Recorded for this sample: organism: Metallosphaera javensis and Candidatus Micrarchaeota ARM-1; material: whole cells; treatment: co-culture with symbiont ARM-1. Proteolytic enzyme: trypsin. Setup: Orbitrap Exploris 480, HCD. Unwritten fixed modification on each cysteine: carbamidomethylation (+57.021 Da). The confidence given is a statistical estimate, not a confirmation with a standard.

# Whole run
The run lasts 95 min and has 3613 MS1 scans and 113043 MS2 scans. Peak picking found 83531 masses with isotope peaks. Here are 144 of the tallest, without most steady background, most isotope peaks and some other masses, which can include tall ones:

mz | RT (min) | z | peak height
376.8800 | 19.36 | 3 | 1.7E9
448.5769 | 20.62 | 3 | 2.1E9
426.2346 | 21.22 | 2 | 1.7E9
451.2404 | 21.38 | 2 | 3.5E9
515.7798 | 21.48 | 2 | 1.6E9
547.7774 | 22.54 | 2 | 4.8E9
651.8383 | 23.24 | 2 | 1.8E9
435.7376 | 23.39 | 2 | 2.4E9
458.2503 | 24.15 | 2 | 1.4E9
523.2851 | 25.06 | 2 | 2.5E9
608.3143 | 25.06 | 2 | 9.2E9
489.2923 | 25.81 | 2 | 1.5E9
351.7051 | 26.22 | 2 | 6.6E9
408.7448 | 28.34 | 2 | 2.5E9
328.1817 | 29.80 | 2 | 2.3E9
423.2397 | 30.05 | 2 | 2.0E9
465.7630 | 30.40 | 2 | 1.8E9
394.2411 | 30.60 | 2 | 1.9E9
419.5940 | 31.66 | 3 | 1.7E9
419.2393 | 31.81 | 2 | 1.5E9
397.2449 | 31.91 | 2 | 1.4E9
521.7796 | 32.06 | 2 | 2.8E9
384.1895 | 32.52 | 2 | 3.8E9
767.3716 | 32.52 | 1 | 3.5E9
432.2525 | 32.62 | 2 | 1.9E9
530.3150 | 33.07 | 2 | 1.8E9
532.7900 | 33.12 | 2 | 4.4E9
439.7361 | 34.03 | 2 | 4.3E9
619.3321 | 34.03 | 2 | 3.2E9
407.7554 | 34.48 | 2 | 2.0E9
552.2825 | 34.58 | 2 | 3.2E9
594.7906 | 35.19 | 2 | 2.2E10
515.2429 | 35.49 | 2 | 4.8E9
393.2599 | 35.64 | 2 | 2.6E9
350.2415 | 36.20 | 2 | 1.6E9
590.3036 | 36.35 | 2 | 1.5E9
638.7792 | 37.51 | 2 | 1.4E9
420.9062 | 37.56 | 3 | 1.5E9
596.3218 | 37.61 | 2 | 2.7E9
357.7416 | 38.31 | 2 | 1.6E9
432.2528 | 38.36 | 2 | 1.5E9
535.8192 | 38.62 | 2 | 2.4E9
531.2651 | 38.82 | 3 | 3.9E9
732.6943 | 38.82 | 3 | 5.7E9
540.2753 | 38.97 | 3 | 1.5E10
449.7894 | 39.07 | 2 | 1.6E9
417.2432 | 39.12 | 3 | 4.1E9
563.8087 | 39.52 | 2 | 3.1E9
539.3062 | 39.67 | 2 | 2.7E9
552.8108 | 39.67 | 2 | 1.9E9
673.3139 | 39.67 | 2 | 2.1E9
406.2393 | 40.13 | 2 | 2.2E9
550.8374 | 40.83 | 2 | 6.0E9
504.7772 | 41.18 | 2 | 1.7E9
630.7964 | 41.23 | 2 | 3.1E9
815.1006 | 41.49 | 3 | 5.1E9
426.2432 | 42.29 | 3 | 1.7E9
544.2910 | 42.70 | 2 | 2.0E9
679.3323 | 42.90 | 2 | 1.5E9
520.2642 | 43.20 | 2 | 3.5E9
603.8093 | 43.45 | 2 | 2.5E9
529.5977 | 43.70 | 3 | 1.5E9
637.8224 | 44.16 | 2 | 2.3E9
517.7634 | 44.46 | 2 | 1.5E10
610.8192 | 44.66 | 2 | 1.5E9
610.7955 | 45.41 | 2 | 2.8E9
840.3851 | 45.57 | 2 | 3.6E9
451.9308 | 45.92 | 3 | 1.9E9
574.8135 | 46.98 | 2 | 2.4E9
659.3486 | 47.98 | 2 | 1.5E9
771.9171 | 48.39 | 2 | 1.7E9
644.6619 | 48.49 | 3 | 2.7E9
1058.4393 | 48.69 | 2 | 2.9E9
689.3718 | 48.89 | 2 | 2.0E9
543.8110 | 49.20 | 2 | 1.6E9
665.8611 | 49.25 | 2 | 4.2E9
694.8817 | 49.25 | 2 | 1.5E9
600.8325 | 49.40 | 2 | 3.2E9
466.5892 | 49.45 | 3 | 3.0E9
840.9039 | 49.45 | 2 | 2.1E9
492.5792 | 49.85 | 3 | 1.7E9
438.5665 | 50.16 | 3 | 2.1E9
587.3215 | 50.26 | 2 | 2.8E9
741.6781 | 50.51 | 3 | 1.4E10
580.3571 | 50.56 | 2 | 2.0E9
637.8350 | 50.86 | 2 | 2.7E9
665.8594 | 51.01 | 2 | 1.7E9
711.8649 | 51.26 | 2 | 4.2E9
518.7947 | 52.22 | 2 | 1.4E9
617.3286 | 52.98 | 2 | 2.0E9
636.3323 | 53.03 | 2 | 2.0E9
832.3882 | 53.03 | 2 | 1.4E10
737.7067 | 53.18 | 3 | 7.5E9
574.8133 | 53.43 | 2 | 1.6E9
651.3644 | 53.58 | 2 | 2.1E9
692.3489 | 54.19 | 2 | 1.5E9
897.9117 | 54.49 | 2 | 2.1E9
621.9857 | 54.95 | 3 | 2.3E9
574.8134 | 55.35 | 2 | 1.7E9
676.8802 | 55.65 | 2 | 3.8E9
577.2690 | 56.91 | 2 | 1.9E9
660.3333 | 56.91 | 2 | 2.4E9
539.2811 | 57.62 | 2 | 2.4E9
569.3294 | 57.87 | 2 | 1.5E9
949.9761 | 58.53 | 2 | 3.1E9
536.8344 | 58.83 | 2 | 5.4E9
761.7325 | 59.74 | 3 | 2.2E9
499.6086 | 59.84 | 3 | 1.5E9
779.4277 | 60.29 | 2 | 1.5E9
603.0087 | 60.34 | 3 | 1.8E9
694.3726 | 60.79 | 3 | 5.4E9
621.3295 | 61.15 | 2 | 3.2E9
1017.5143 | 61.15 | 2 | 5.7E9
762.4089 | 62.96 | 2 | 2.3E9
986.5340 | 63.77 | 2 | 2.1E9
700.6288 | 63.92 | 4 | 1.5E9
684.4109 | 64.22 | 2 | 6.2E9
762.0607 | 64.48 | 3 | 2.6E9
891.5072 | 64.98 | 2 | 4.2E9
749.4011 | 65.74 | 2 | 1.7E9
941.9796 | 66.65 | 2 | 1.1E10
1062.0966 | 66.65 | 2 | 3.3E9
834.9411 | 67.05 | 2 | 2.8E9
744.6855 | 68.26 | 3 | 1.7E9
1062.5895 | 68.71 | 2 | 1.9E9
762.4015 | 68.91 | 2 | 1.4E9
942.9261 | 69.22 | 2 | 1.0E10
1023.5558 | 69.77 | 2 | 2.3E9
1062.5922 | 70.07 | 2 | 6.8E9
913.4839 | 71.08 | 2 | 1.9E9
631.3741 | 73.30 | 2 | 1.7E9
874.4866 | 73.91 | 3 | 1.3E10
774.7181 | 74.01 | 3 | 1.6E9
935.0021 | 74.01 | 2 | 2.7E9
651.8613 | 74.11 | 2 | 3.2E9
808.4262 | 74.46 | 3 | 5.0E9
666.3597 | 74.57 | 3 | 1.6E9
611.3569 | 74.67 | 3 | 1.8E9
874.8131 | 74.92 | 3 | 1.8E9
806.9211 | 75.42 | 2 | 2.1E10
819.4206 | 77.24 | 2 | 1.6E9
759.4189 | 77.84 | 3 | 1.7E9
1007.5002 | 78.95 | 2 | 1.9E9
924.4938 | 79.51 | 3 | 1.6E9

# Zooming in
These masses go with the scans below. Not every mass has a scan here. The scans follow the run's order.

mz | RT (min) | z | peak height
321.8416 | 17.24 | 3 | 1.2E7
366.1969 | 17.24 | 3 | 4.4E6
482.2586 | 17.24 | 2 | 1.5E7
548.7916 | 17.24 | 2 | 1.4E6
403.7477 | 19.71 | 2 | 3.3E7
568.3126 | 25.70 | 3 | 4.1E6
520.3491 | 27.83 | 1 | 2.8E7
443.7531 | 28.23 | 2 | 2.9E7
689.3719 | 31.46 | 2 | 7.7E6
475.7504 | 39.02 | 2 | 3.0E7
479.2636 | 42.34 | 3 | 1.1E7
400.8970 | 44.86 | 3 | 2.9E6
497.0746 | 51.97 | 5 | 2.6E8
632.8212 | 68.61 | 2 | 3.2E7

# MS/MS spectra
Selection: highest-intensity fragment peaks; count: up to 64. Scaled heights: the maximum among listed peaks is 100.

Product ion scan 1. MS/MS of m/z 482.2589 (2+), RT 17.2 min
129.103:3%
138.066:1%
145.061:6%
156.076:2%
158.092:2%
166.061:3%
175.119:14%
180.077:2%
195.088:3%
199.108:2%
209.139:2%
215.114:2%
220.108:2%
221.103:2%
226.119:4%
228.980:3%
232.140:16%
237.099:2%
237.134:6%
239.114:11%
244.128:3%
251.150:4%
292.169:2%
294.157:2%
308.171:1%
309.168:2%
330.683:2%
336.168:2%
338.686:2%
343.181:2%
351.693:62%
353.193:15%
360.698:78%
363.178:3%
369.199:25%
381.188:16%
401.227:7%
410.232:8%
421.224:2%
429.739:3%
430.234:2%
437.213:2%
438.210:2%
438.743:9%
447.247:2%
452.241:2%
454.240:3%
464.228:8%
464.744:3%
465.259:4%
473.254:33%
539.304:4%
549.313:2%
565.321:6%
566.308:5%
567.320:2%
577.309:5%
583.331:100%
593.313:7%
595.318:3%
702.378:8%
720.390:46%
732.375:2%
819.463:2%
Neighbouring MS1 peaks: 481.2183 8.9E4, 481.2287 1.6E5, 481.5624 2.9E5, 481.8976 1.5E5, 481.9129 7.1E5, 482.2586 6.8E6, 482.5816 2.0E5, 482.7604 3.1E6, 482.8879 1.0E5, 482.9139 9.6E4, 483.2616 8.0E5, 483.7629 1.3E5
Marked peaks: y(1) +R 175.119 | y(2) +G 232.140 | y(3) +H 369.199 | y(5) +TL 583.331 | y(5)++ 292.169 | y(6) +H 720.390 | y(6)++ 360.698 | y(7) +V 819.463 | y(7)++ 410.232 | y(8)++ +G 438.743 | b(2) +SG 145.061 | b(3) +V 244.128 | b(4) +H 381.188 | b(6) +TL 595.318 | b(7) +H 732.375 | y(1)-NH3 158.092 | y(2)-NH3 215.114 | y(4)-NH3 465.259 | y(5)-H2O 565.321 | y(5)-NH3 566.308 | y(6)-H2O 702.378 | y(6)-H2O++ 351.693 | y(7)-H2O++ 401.227 | y(8)-H2O++ 429.739 | y(8)-NH3++ 430.234 | b(3)-H2O 226.119 | b(4)-H2O 363.178 | b(5)-H2O 464.228 | b(6)-H2O 577.309 | a(4) 353.193 | precursor-H2O++ 473.254 | HG internal 195.088 | VH-CO internal 209.139 | HT-H2O internal 221.103 | VH internal 237.134 | HT internal 239.114 | LH internal 251.150 | GVH internal 294.157 | LHG internal 308.171
Ranked matches:
#1 SGVHTLHGR (prob. 0.99)

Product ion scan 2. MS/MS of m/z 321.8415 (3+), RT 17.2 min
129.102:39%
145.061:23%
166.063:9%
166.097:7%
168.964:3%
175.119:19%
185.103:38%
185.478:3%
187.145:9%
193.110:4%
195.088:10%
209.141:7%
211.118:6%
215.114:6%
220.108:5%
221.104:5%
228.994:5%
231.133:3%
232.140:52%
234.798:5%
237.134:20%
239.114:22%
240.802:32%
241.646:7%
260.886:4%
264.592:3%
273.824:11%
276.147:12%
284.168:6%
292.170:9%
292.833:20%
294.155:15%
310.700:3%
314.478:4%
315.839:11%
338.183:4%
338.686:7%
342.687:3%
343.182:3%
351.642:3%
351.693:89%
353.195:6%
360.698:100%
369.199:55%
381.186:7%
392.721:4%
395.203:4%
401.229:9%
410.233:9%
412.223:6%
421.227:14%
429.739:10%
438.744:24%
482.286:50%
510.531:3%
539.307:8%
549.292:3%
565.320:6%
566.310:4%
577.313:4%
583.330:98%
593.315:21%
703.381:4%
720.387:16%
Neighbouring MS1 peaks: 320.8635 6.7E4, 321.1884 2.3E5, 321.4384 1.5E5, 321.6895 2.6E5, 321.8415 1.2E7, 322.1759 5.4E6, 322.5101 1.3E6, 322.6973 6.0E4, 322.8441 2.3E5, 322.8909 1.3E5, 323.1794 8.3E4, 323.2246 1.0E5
Same neutral mass as scan 1, in a different charge state and at about the same time. Shared peaks include scan 1's y(2), y(3), y(5), y(5)++, y(6), y(6)++, y(7)++ and y(8)++.
Marked peaks: y(1) +R 175.119 | y(2) +G 232.140 | y(3) +H 369.199 | y(3)++ 185.103 | y(4) +L 482.286 | y(4)++ 241.646 | y(5) +T 583.330 | y(5)++ 292.170 | y(6) +H 720.387 | y(6)++ 360.698 | y(6)+++ 240.802 | y(7)++ +V 410.233 | y(7)+++ 273.824 | y(8)++ +G 438.744 | y(8)+++ 292.833 | b(2) +SG 145.061 | b(4) +VH 381.186 | b(8)++ 395.203 | y(2)-NH3 215.114 | y(5)-H2O 565.320 | y(5)-NH3 566.310 | y(6)-H2O++ 351.693 | y(7)-H2O++ 401.229 | y(8)-H2O++ 429.739 | b(6)-H2O 577.313 | a(4) 353.195 | precursor-H2O+++ 315.839 | HG internal 195.088 | VH-CO internal 209.141 | HT-CO internal 211.118 | HT-H2O internal 221.104 | VH internal 237.134 | HT internal 239.114 | GVH internal 294.155 | VHT internal 338.183
Ranked matches:
#1 SGVHTLHGR (prob. 0.99)

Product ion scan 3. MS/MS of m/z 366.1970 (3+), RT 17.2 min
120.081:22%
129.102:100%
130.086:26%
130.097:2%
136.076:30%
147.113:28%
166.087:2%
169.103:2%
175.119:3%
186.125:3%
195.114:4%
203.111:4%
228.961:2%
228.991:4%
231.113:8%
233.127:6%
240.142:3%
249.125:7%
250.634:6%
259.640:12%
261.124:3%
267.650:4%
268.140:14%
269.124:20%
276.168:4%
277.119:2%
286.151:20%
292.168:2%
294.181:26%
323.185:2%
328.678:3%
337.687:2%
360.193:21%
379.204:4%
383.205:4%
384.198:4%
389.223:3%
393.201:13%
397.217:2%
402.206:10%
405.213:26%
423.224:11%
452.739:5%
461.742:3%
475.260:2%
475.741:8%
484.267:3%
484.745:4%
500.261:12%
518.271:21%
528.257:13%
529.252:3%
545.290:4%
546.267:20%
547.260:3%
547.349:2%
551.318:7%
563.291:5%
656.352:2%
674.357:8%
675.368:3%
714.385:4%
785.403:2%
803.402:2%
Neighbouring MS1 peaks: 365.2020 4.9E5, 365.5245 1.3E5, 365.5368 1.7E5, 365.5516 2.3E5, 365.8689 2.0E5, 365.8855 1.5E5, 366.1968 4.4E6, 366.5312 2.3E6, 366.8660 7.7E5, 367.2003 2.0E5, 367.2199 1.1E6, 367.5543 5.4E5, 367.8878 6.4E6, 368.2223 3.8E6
Marked peaks: y(1) +K 147.113 | y(2) +F 294.181 | y(3) +E 423.224 | y(4) +K 551.318 | y(5) +Y 714.385 | y(7)++ +RP 484.267 | y(7)+++ 323.185 | b(2) +ER 286.151 | b(3) +P 383.205 | b(4) +Y 546.267 | b(5) +K 674.357 | b(5)++ 337.687 | b(6) +E 803.402 | b(6)++ 402.206 | b(7)++ +F 475.741 | y(1)-H2O 129.102 | y(1)-NH3 130.086 | y(3)-H2O 405.213 | y(3)-H2O++ 203.111 | y(4)-NH3++ 267.650 | y(6)-H2O++ 397.217 | b(2)-H2O 268.140 | b(2)-NH3 269.124 | b(4)-H2O 528.257 | b(5)-H2O 656.352 | b(5)-H2O++ 328.678 | b(6)-H2O++ 393.201 | a(4) 518.271 | precursor-H2O+++ 360.193 | PY-CO internal 233.127 | EF-CO internal 249.125 | PY internal 261.124 | EF internal 277.119 | YK internal 292.168 | immonium F 120.081 | immonium Y 136.076
Ranked matches:
#1 ERPYKEFK (prob. 0.99)

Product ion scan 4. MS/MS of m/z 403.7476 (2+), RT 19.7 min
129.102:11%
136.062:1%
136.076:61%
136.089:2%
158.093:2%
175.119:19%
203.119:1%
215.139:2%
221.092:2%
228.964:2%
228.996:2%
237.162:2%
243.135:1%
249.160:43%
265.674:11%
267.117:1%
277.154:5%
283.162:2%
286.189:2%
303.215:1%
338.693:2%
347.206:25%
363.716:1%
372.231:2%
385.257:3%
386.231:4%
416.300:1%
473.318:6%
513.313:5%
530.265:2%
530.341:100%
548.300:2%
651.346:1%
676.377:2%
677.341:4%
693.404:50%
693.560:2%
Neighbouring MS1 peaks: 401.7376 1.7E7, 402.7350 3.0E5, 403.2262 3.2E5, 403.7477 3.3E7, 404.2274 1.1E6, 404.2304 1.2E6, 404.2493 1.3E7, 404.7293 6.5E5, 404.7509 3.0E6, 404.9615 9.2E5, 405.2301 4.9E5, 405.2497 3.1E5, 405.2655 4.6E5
Marked peaks: y(1) +R 175.119 | y(2) +K 303.215 | y(3) +L 416.300 | y(4) +G 473.318 | y(4)++ 237.162 | y(5) +G 530.341 | y(5)++ 265.674 | y(6) +Y 693.404 | y(6)++ 347.206 | b(2) +LY 277.154 | y(1)-NH3 158.093 | y(2)-NH3 286.189 | y(5)-NH3 513.313 | y(6)-NH3 676.377 | y(6)-NH3++ 338.693 | a(2) 249.160 | YG internal 221.092 | immonium Y 136.076
Ranked matches:
#1 LYGGLKR (prob. 0.99)

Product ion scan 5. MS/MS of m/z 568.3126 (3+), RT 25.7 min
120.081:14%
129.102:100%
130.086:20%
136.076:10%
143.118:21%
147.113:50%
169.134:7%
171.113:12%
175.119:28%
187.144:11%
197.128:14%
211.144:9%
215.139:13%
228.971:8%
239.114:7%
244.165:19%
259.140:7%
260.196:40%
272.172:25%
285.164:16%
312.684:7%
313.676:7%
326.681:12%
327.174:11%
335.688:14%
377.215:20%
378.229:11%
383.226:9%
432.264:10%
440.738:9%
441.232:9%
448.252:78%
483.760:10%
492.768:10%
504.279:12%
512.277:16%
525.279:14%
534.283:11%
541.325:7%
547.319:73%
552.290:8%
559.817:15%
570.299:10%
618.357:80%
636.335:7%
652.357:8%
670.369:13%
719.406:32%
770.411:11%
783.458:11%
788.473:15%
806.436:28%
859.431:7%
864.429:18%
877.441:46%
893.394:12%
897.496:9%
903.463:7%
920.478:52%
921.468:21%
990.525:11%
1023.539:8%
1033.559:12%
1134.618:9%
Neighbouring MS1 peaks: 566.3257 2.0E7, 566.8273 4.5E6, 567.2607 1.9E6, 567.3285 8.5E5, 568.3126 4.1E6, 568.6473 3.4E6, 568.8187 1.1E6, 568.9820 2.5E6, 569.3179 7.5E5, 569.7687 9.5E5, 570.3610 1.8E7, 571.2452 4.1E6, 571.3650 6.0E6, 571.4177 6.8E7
Marked peaks: y(1) +R 175.119 | y(3) +TT 377.215 | y(4) +A 448.252 | y(5) +V 547.319 | y(6) +A 618.357 | y(7) +T 719.406 | y(8) +S 806.436 | y(9) +N 920.478 | y(10) +L 1033.559 | y(11) +T 1134.618 | y(12)++ +H 636.335 | b(4) 432.264 | b(5)++ +H 285.164 | b(6) +T 670.369 | b(6)++ 335.688 | b(7) +L 783.458 | b(8) +N 897.496 | b(9)++ +S 492.768 | y(2)-NH3 259.140 | y(9)-NH3 903.463 | b(5)-NH3 552.290 | b(6)-H2O 652.357 | b(6)-H2O++ 326.681 | b(6)-NH3++ 327.174 | b(7)-H2O++ 383.226 | b(8)-NH3++ 440.738 | b(9)-H2O++ 483.760 | b(10)-H2O++ 534.283 | b(11)-NH3++ 570.299 | AV-CO internal 143.118 | AV internal 171.113 | TL-CO internal 187.144 | TL-H2O internal 197.128 | TL internal 215.139 | HT internal 239.114 | immonium F 120.081
Ranked matches:
#1 KGFVHTLNSTAVATTR (prob. 0.99)

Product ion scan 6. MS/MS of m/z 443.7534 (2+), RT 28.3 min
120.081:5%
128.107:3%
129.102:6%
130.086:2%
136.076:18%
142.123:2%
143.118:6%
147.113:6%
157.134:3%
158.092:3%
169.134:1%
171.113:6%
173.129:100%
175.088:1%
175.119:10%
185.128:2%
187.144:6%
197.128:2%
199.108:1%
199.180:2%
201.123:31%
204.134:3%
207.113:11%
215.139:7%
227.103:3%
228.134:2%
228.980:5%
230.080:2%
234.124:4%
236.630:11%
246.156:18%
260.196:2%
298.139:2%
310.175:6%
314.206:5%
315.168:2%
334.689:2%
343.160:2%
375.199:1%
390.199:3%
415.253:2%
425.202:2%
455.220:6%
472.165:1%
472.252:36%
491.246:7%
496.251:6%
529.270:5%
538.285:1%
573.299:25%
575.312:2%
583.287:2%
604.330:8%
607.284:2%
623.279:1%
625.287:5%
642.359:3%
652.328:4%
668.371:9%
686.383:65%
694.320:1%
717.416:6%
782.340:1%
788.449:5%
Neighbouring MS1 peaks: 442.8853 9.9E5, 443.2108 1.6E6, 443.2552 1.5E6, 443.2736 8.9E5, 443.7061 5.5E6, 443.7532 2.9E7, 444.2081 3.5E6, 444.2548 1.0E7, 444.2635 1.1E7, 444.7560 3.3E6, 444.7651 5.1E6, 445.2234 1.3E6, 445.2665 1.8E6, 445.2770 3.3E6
Marked peaks: y(1) +R 175.119 | y(2) +A 246.156 | y(3) +E 375.199 | y(4) +P 472.252 | y(4)++ 236.630 | y(5) +T 573.299 | y(6) +L 686.383 | b(2) +SI 201.123 | b(3) +L 314.206 | b(4) +T 415.253 | y(1)-NH3 158.092 | y(4)-NH3 455.220 | y(6)-H2O 668.371 | y(6)-H2O++ 334.689 | a(2) 173.129 | TP-CO internal 171.113 | LT-CO internal 187.144 | LT-H2O internal 197.128 | TP internal 199.108 | LT internal 215.139 | PE internal 227.103 | PEA internal 298.139
Ranked matches:
#1 SILTPEAR (prob. 0.99)

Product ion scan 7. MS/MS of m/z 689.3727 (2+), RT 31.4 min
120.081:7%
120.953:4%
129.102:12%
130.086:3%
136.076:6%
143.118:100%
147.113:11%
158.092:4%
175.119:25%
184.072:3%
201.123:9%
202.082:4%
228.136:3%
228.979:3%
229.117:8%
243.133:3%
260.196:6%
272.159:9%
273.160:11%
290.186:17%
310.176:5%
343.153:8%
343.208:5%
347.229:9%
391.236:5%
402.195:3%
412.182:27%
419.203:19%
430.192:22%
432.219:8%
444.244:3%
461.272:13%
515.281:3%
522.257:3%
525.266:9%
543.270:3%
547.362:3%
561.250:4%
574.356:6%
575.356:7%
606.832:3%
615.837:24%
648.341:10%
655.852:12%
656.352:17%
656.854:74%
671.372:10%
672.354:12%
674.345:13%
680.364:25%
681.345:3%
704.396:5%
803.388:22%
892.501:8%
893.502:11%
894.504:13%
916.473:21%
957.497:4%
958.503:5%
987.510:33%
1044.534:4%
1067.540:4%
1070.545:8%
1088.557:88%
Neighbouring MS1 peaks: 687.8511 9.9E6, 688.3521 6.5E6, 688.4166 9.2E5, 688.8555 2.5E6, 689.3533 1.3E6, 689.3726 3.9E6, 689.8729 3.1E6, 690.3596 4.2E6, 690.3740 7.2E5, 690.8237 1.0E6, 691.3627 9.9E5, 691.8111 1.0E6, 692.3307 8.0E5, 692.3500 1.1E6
Marked peaks: y(1) +R 175.119 | y(3) +QE 432.219 | y(5) +IE 674.345 | y(6) +E 803.388 | y(6)++ 402.195 | y(7) +L 916.473 | y(8) +A 987.510 | y(9) +T 1088.557 | y(10)++ +K[Methyl] 615.837 | b(2) +FK[Methyl] 290.186 | b(3) +T 391.236 | b(5) +AL 575.356 | b(6) +E 704.396 | y(1)-NH3 158.092 | y(9)-H2O 1070.545 | y(10)-H2O++ 606.832 | b(2)-NH3 273.160 | a(5) 547.362 | precursor-H2O++ 680.364 | immonium F 120.081
Ranked matches:
#1 FK[Methyl]TALEIEQER (prob. 0.90)

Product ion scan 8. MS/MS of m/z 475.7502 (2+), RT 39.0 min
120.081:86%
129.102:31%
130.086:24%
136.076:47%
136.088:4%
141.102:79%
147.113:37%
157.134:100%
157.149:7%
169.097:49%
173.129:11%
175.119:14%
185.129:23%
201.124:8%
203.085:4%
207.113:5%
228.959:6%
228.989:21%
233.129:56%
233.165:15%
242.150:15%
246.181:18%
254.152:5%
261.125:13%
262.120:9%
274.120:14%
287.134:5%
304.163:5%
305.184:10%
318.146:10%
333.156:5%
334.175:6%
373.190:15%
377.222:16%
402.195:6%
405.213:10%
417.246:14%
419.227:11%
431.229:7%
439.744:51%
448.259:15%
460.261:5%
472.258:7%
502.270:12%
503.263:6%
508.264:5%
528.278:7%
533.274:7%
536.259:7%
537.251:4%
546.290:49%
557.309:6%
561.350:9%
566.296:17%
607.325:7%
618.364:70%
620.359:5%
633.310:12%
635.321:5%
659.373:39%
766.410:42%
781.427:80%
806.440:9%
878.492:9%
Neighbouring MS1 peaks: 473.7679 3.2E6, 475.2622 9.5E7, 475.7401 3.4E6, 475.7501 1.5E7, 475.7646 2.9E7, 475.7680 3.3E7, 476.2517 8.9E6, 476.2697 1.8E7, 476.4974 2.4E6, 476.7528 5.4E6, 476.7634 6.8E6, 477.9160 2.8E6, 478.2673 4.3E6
Marked peaks: y(1) +R 175.119 | y(2) +E 304.163 | y(3) +I 417.246 | y(4) +E 546.290 | y(5) +I 659.373 | y(6) +F 806.440 | b(4) 405.213 | y(2)-NH3 287.134 | y(4)-H2O 528.278 | b(3)-H2O 274.120 | a(4) 377.222 | immonium F 120.081
Ranked matches:
#1 GSFIEIER (prob. 0.98)

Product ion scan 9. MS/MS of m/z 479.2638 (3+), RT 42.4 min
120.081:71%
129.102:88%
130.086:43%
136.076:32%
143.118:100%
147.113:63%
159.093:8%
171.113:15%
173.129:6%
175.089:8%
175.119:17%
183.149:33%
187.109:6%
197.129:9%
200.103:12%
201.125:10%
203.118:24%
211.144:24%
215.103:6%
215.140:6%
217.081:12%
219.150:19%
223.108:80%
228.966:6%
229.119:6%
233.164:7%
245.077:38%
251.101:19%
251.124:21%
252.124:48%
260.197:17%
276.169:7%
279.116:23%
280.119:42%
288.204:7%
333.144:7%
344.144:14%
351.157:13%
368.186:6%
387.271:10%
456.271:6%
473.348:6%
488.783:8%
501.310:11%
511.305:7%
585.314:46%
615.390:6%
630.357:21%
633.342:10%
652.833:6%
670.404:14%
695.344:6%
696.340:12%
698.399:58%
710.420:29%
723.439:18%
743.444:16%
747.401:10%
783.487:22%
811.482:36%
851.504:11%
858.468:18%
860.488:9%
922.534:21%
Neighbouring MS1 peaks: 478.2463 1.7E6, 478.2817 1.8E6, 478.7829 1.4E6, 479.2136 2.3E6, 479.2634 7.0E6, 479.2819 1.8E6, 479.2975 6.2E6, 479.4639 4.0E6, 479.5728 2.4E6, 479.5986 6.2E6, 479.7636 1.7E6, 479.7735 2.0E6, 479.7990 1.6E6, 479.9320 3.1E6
Marked peaks: y(1) +K 147.113 | y(4) +LAK[Methyl] 473.348 | y(6) +SY 723.439 | y(7) +Q 851.504 | y(8) +A 922.534 | y(9)++ +V 511.305 | y(11)++ +DE 633.342 | b(2) +GI 171.113 | y(1)-H2O 129.102 | y(1)-NH3 130.086 | b(7)-H2O 695.344 | a(2) 143.118 | DEV internal 344.144 | immonium Y 136.076
Ranked matches:
#1 GIDEVAQSYLAK[Methyl]K (prob. 0.85)

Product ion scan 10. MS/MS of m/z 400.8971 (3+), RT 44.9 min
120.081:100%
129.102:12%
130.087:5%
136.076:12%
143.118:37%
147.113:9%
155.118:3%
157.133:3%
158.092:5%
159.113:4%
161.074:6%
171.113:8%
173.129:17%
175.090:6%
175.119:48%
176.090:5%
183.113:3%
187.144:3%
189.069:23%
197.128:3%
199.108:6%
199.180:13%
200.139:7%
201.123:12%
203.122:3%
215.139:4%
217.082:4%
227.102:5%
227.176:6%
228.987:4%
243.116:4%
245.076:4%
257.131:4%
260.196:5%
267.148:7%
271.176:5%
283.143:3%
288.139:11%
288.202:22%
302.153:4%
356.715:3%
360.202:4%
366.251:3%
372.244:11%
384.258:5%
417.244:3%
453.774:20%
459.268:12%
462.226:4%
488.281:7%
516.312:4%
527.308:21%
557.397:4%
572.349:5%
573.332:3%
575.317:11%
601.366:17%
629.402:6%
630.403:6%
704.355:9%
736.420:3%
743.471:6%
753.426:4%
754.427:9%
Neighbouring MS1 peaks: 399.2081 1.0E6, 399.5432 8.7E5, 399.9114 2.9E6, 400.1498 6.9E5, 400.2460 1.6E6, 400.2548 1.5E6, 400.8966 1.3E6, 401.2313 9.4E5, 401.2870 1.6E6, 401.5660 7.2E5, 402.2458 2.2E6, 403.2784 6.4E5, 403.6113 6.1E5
Marked peaks: y(1) +R 175.119 | y(2) +L 288.202 | y(3) +E 417.244 | y(4) +A 488.281 | y(5) +L 601.366 | y(6) +K[Methyl] 743.471 | y(6)++ 372.244 | y(7)++ +Y 453.774 | y(8)++ +F 527.308 | y(1)-NH3 158.092 | y(2)-NH3 271.176 | a(2) 267.148 | immonium F 120.081 | immonium Y 136.076
Ranked matches:
#1 FFYK[Methyl]LAELR (prob. 0.90)

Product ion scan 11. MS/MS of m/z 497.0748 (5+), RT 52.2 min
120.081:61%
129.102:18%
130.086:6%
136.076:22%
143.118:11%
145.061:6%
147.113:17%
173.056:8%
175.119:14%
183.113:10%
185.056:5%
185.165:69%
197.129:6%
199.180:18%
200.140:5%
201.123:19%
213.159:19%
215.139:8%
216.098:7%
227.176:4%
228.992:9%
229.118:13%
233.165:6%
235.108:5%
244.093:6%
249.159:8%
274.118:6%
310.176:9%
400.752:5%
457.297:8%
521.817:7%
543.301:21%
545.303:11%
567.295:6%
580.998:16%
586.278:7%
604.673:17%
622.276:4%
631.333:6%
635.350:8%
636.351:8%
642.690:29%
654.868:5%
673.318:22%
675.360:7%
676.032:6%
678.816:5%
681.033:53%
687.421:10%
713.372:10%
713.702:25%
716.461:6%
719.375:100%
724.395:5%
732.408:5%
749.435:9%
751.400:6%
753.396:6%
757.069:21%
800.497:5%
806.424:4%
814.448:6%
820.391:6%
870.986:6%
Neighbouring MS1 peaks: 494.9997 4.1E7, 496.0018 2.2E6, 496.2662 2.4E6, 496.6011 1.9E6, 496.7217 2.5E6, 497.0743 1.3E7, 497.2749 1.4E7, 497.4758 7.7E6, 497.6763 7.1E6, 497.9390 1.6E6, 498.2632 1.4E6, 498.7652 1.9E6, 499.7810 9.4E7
Marked peaks: y(1) +R 175.119 | y(4) +ELQ 545.303 | y(5) +K[Methyl] 687.421 | y(6) +L 800.497 | y(6)++ 400.752 | y(7)++ +L 457.297 | y(8)++ +E 521.817 | y(10)++ +HE 654.868 | y(12)++ +YR 814.448 | y(12)+++ 543.301 | y(13)++ +L 870.986 | y(13)+++ 580.998 | y(14)+++ +A 604.673 | y(15)+++ +N 642.690 | y(16)+++ +D 681.033 | y(17)+++ +D 719.375 | y(18)+++ +L 757.069 | b(2) +VI 213.159 | a(2) 185.165 | IL-CO internal 199.180 | LD-CO internal 201.123 | IL internal 227.176 | LD internal 229.118 | immonium Y 136.076
Ranked matches:
#1 VILDDNALYRHEELLK[Methyl]ELQR (prob. 0.85)

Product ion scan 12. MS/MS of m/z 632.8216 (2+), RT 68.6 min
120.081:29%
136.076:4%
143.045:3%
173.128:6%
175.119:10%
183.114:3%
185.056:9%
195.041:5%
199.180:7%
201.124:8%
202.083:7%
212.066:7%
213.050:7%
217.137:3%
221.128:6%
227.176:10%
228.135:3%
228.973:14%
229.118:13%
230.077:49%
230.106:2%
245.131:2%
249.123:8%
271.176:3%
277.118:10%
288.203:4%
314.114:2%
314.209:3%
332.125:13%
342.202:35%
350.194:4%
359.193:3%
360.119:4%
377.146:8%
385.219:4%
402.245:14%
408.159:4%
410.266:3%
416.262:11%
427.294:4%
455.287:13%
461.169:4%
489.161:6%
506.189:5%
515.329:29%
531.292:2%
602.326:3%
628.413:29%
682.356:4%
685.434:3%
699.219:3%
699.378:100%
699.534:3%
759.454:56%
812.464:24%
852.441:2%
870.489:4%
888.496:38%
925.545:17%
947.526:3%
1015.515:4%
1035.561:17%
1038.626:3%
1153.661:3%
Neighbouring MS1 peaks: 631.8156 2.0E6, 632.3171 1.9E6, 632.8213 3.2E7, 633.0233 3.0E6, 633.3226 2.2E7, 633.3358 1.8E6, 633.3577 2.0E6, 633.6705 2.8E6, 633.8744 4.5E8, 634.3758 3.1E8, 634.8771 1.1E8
Marked peaks: y(1) +R 175.119 | y(2) +L 288.203 | y(3) +N 402.245 | y(4) +I 515.329 | y(5) +I 628.413 | y(6) +M 759.454 | y(7) +E 888.496 | y(8) +F 1035.561 | b(2) +DN 230.077 | b(3) +F 377.146 | b(4) +E 506.189 | y(2)-NH3 271.176 | y(3)-NH3 385.219 | y(7)-H2O 870.489 | b(2)-H2O 212.066 | b(2)-NH3 213.050 | b(3)-NH3 360.119 | b(4)-NH3 489.161 | a(2) 202.083 | II-CO internal 199.180 | MI-CO internal 217.137 | II internal 227.176 | IN internal 228.135 | MI internal 245.131 | FE-CO internal 249.123 | FE internal 277.118 | FEM internal 408.159 | immonium F 120.081
Ranked matches:
#1 DNFEMIINLR (prob. 0.99)

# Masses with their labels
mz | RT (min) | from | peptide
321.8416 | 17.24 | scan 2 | SGVHTLHGR
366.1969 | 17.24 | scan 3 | ERPYKEFK
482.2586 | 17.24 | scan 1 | SGVHTLHGR
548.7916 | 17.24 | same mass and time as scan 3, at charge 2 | ERPYKEFK
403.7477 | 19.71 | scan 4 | LYGGLKR
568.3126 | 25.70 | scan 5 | KGFVHTLNSTAVATTR
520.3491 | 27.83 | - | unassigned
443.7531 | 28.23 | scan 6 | SILTPEAR
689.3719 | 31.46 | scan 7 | FK[Methyl]TALEIEQER
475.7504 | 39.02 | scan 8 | GSFIEIER
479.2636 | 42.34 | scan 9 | GIDEVAQSYLAK[Methyl]K
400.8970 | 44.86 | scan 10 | FFYK[Methyl]LAELR
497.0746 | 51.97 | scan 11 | VILDDNALYRHEELLK[Methyl]ELQR
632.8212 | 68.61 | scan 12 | DNFEMIINLR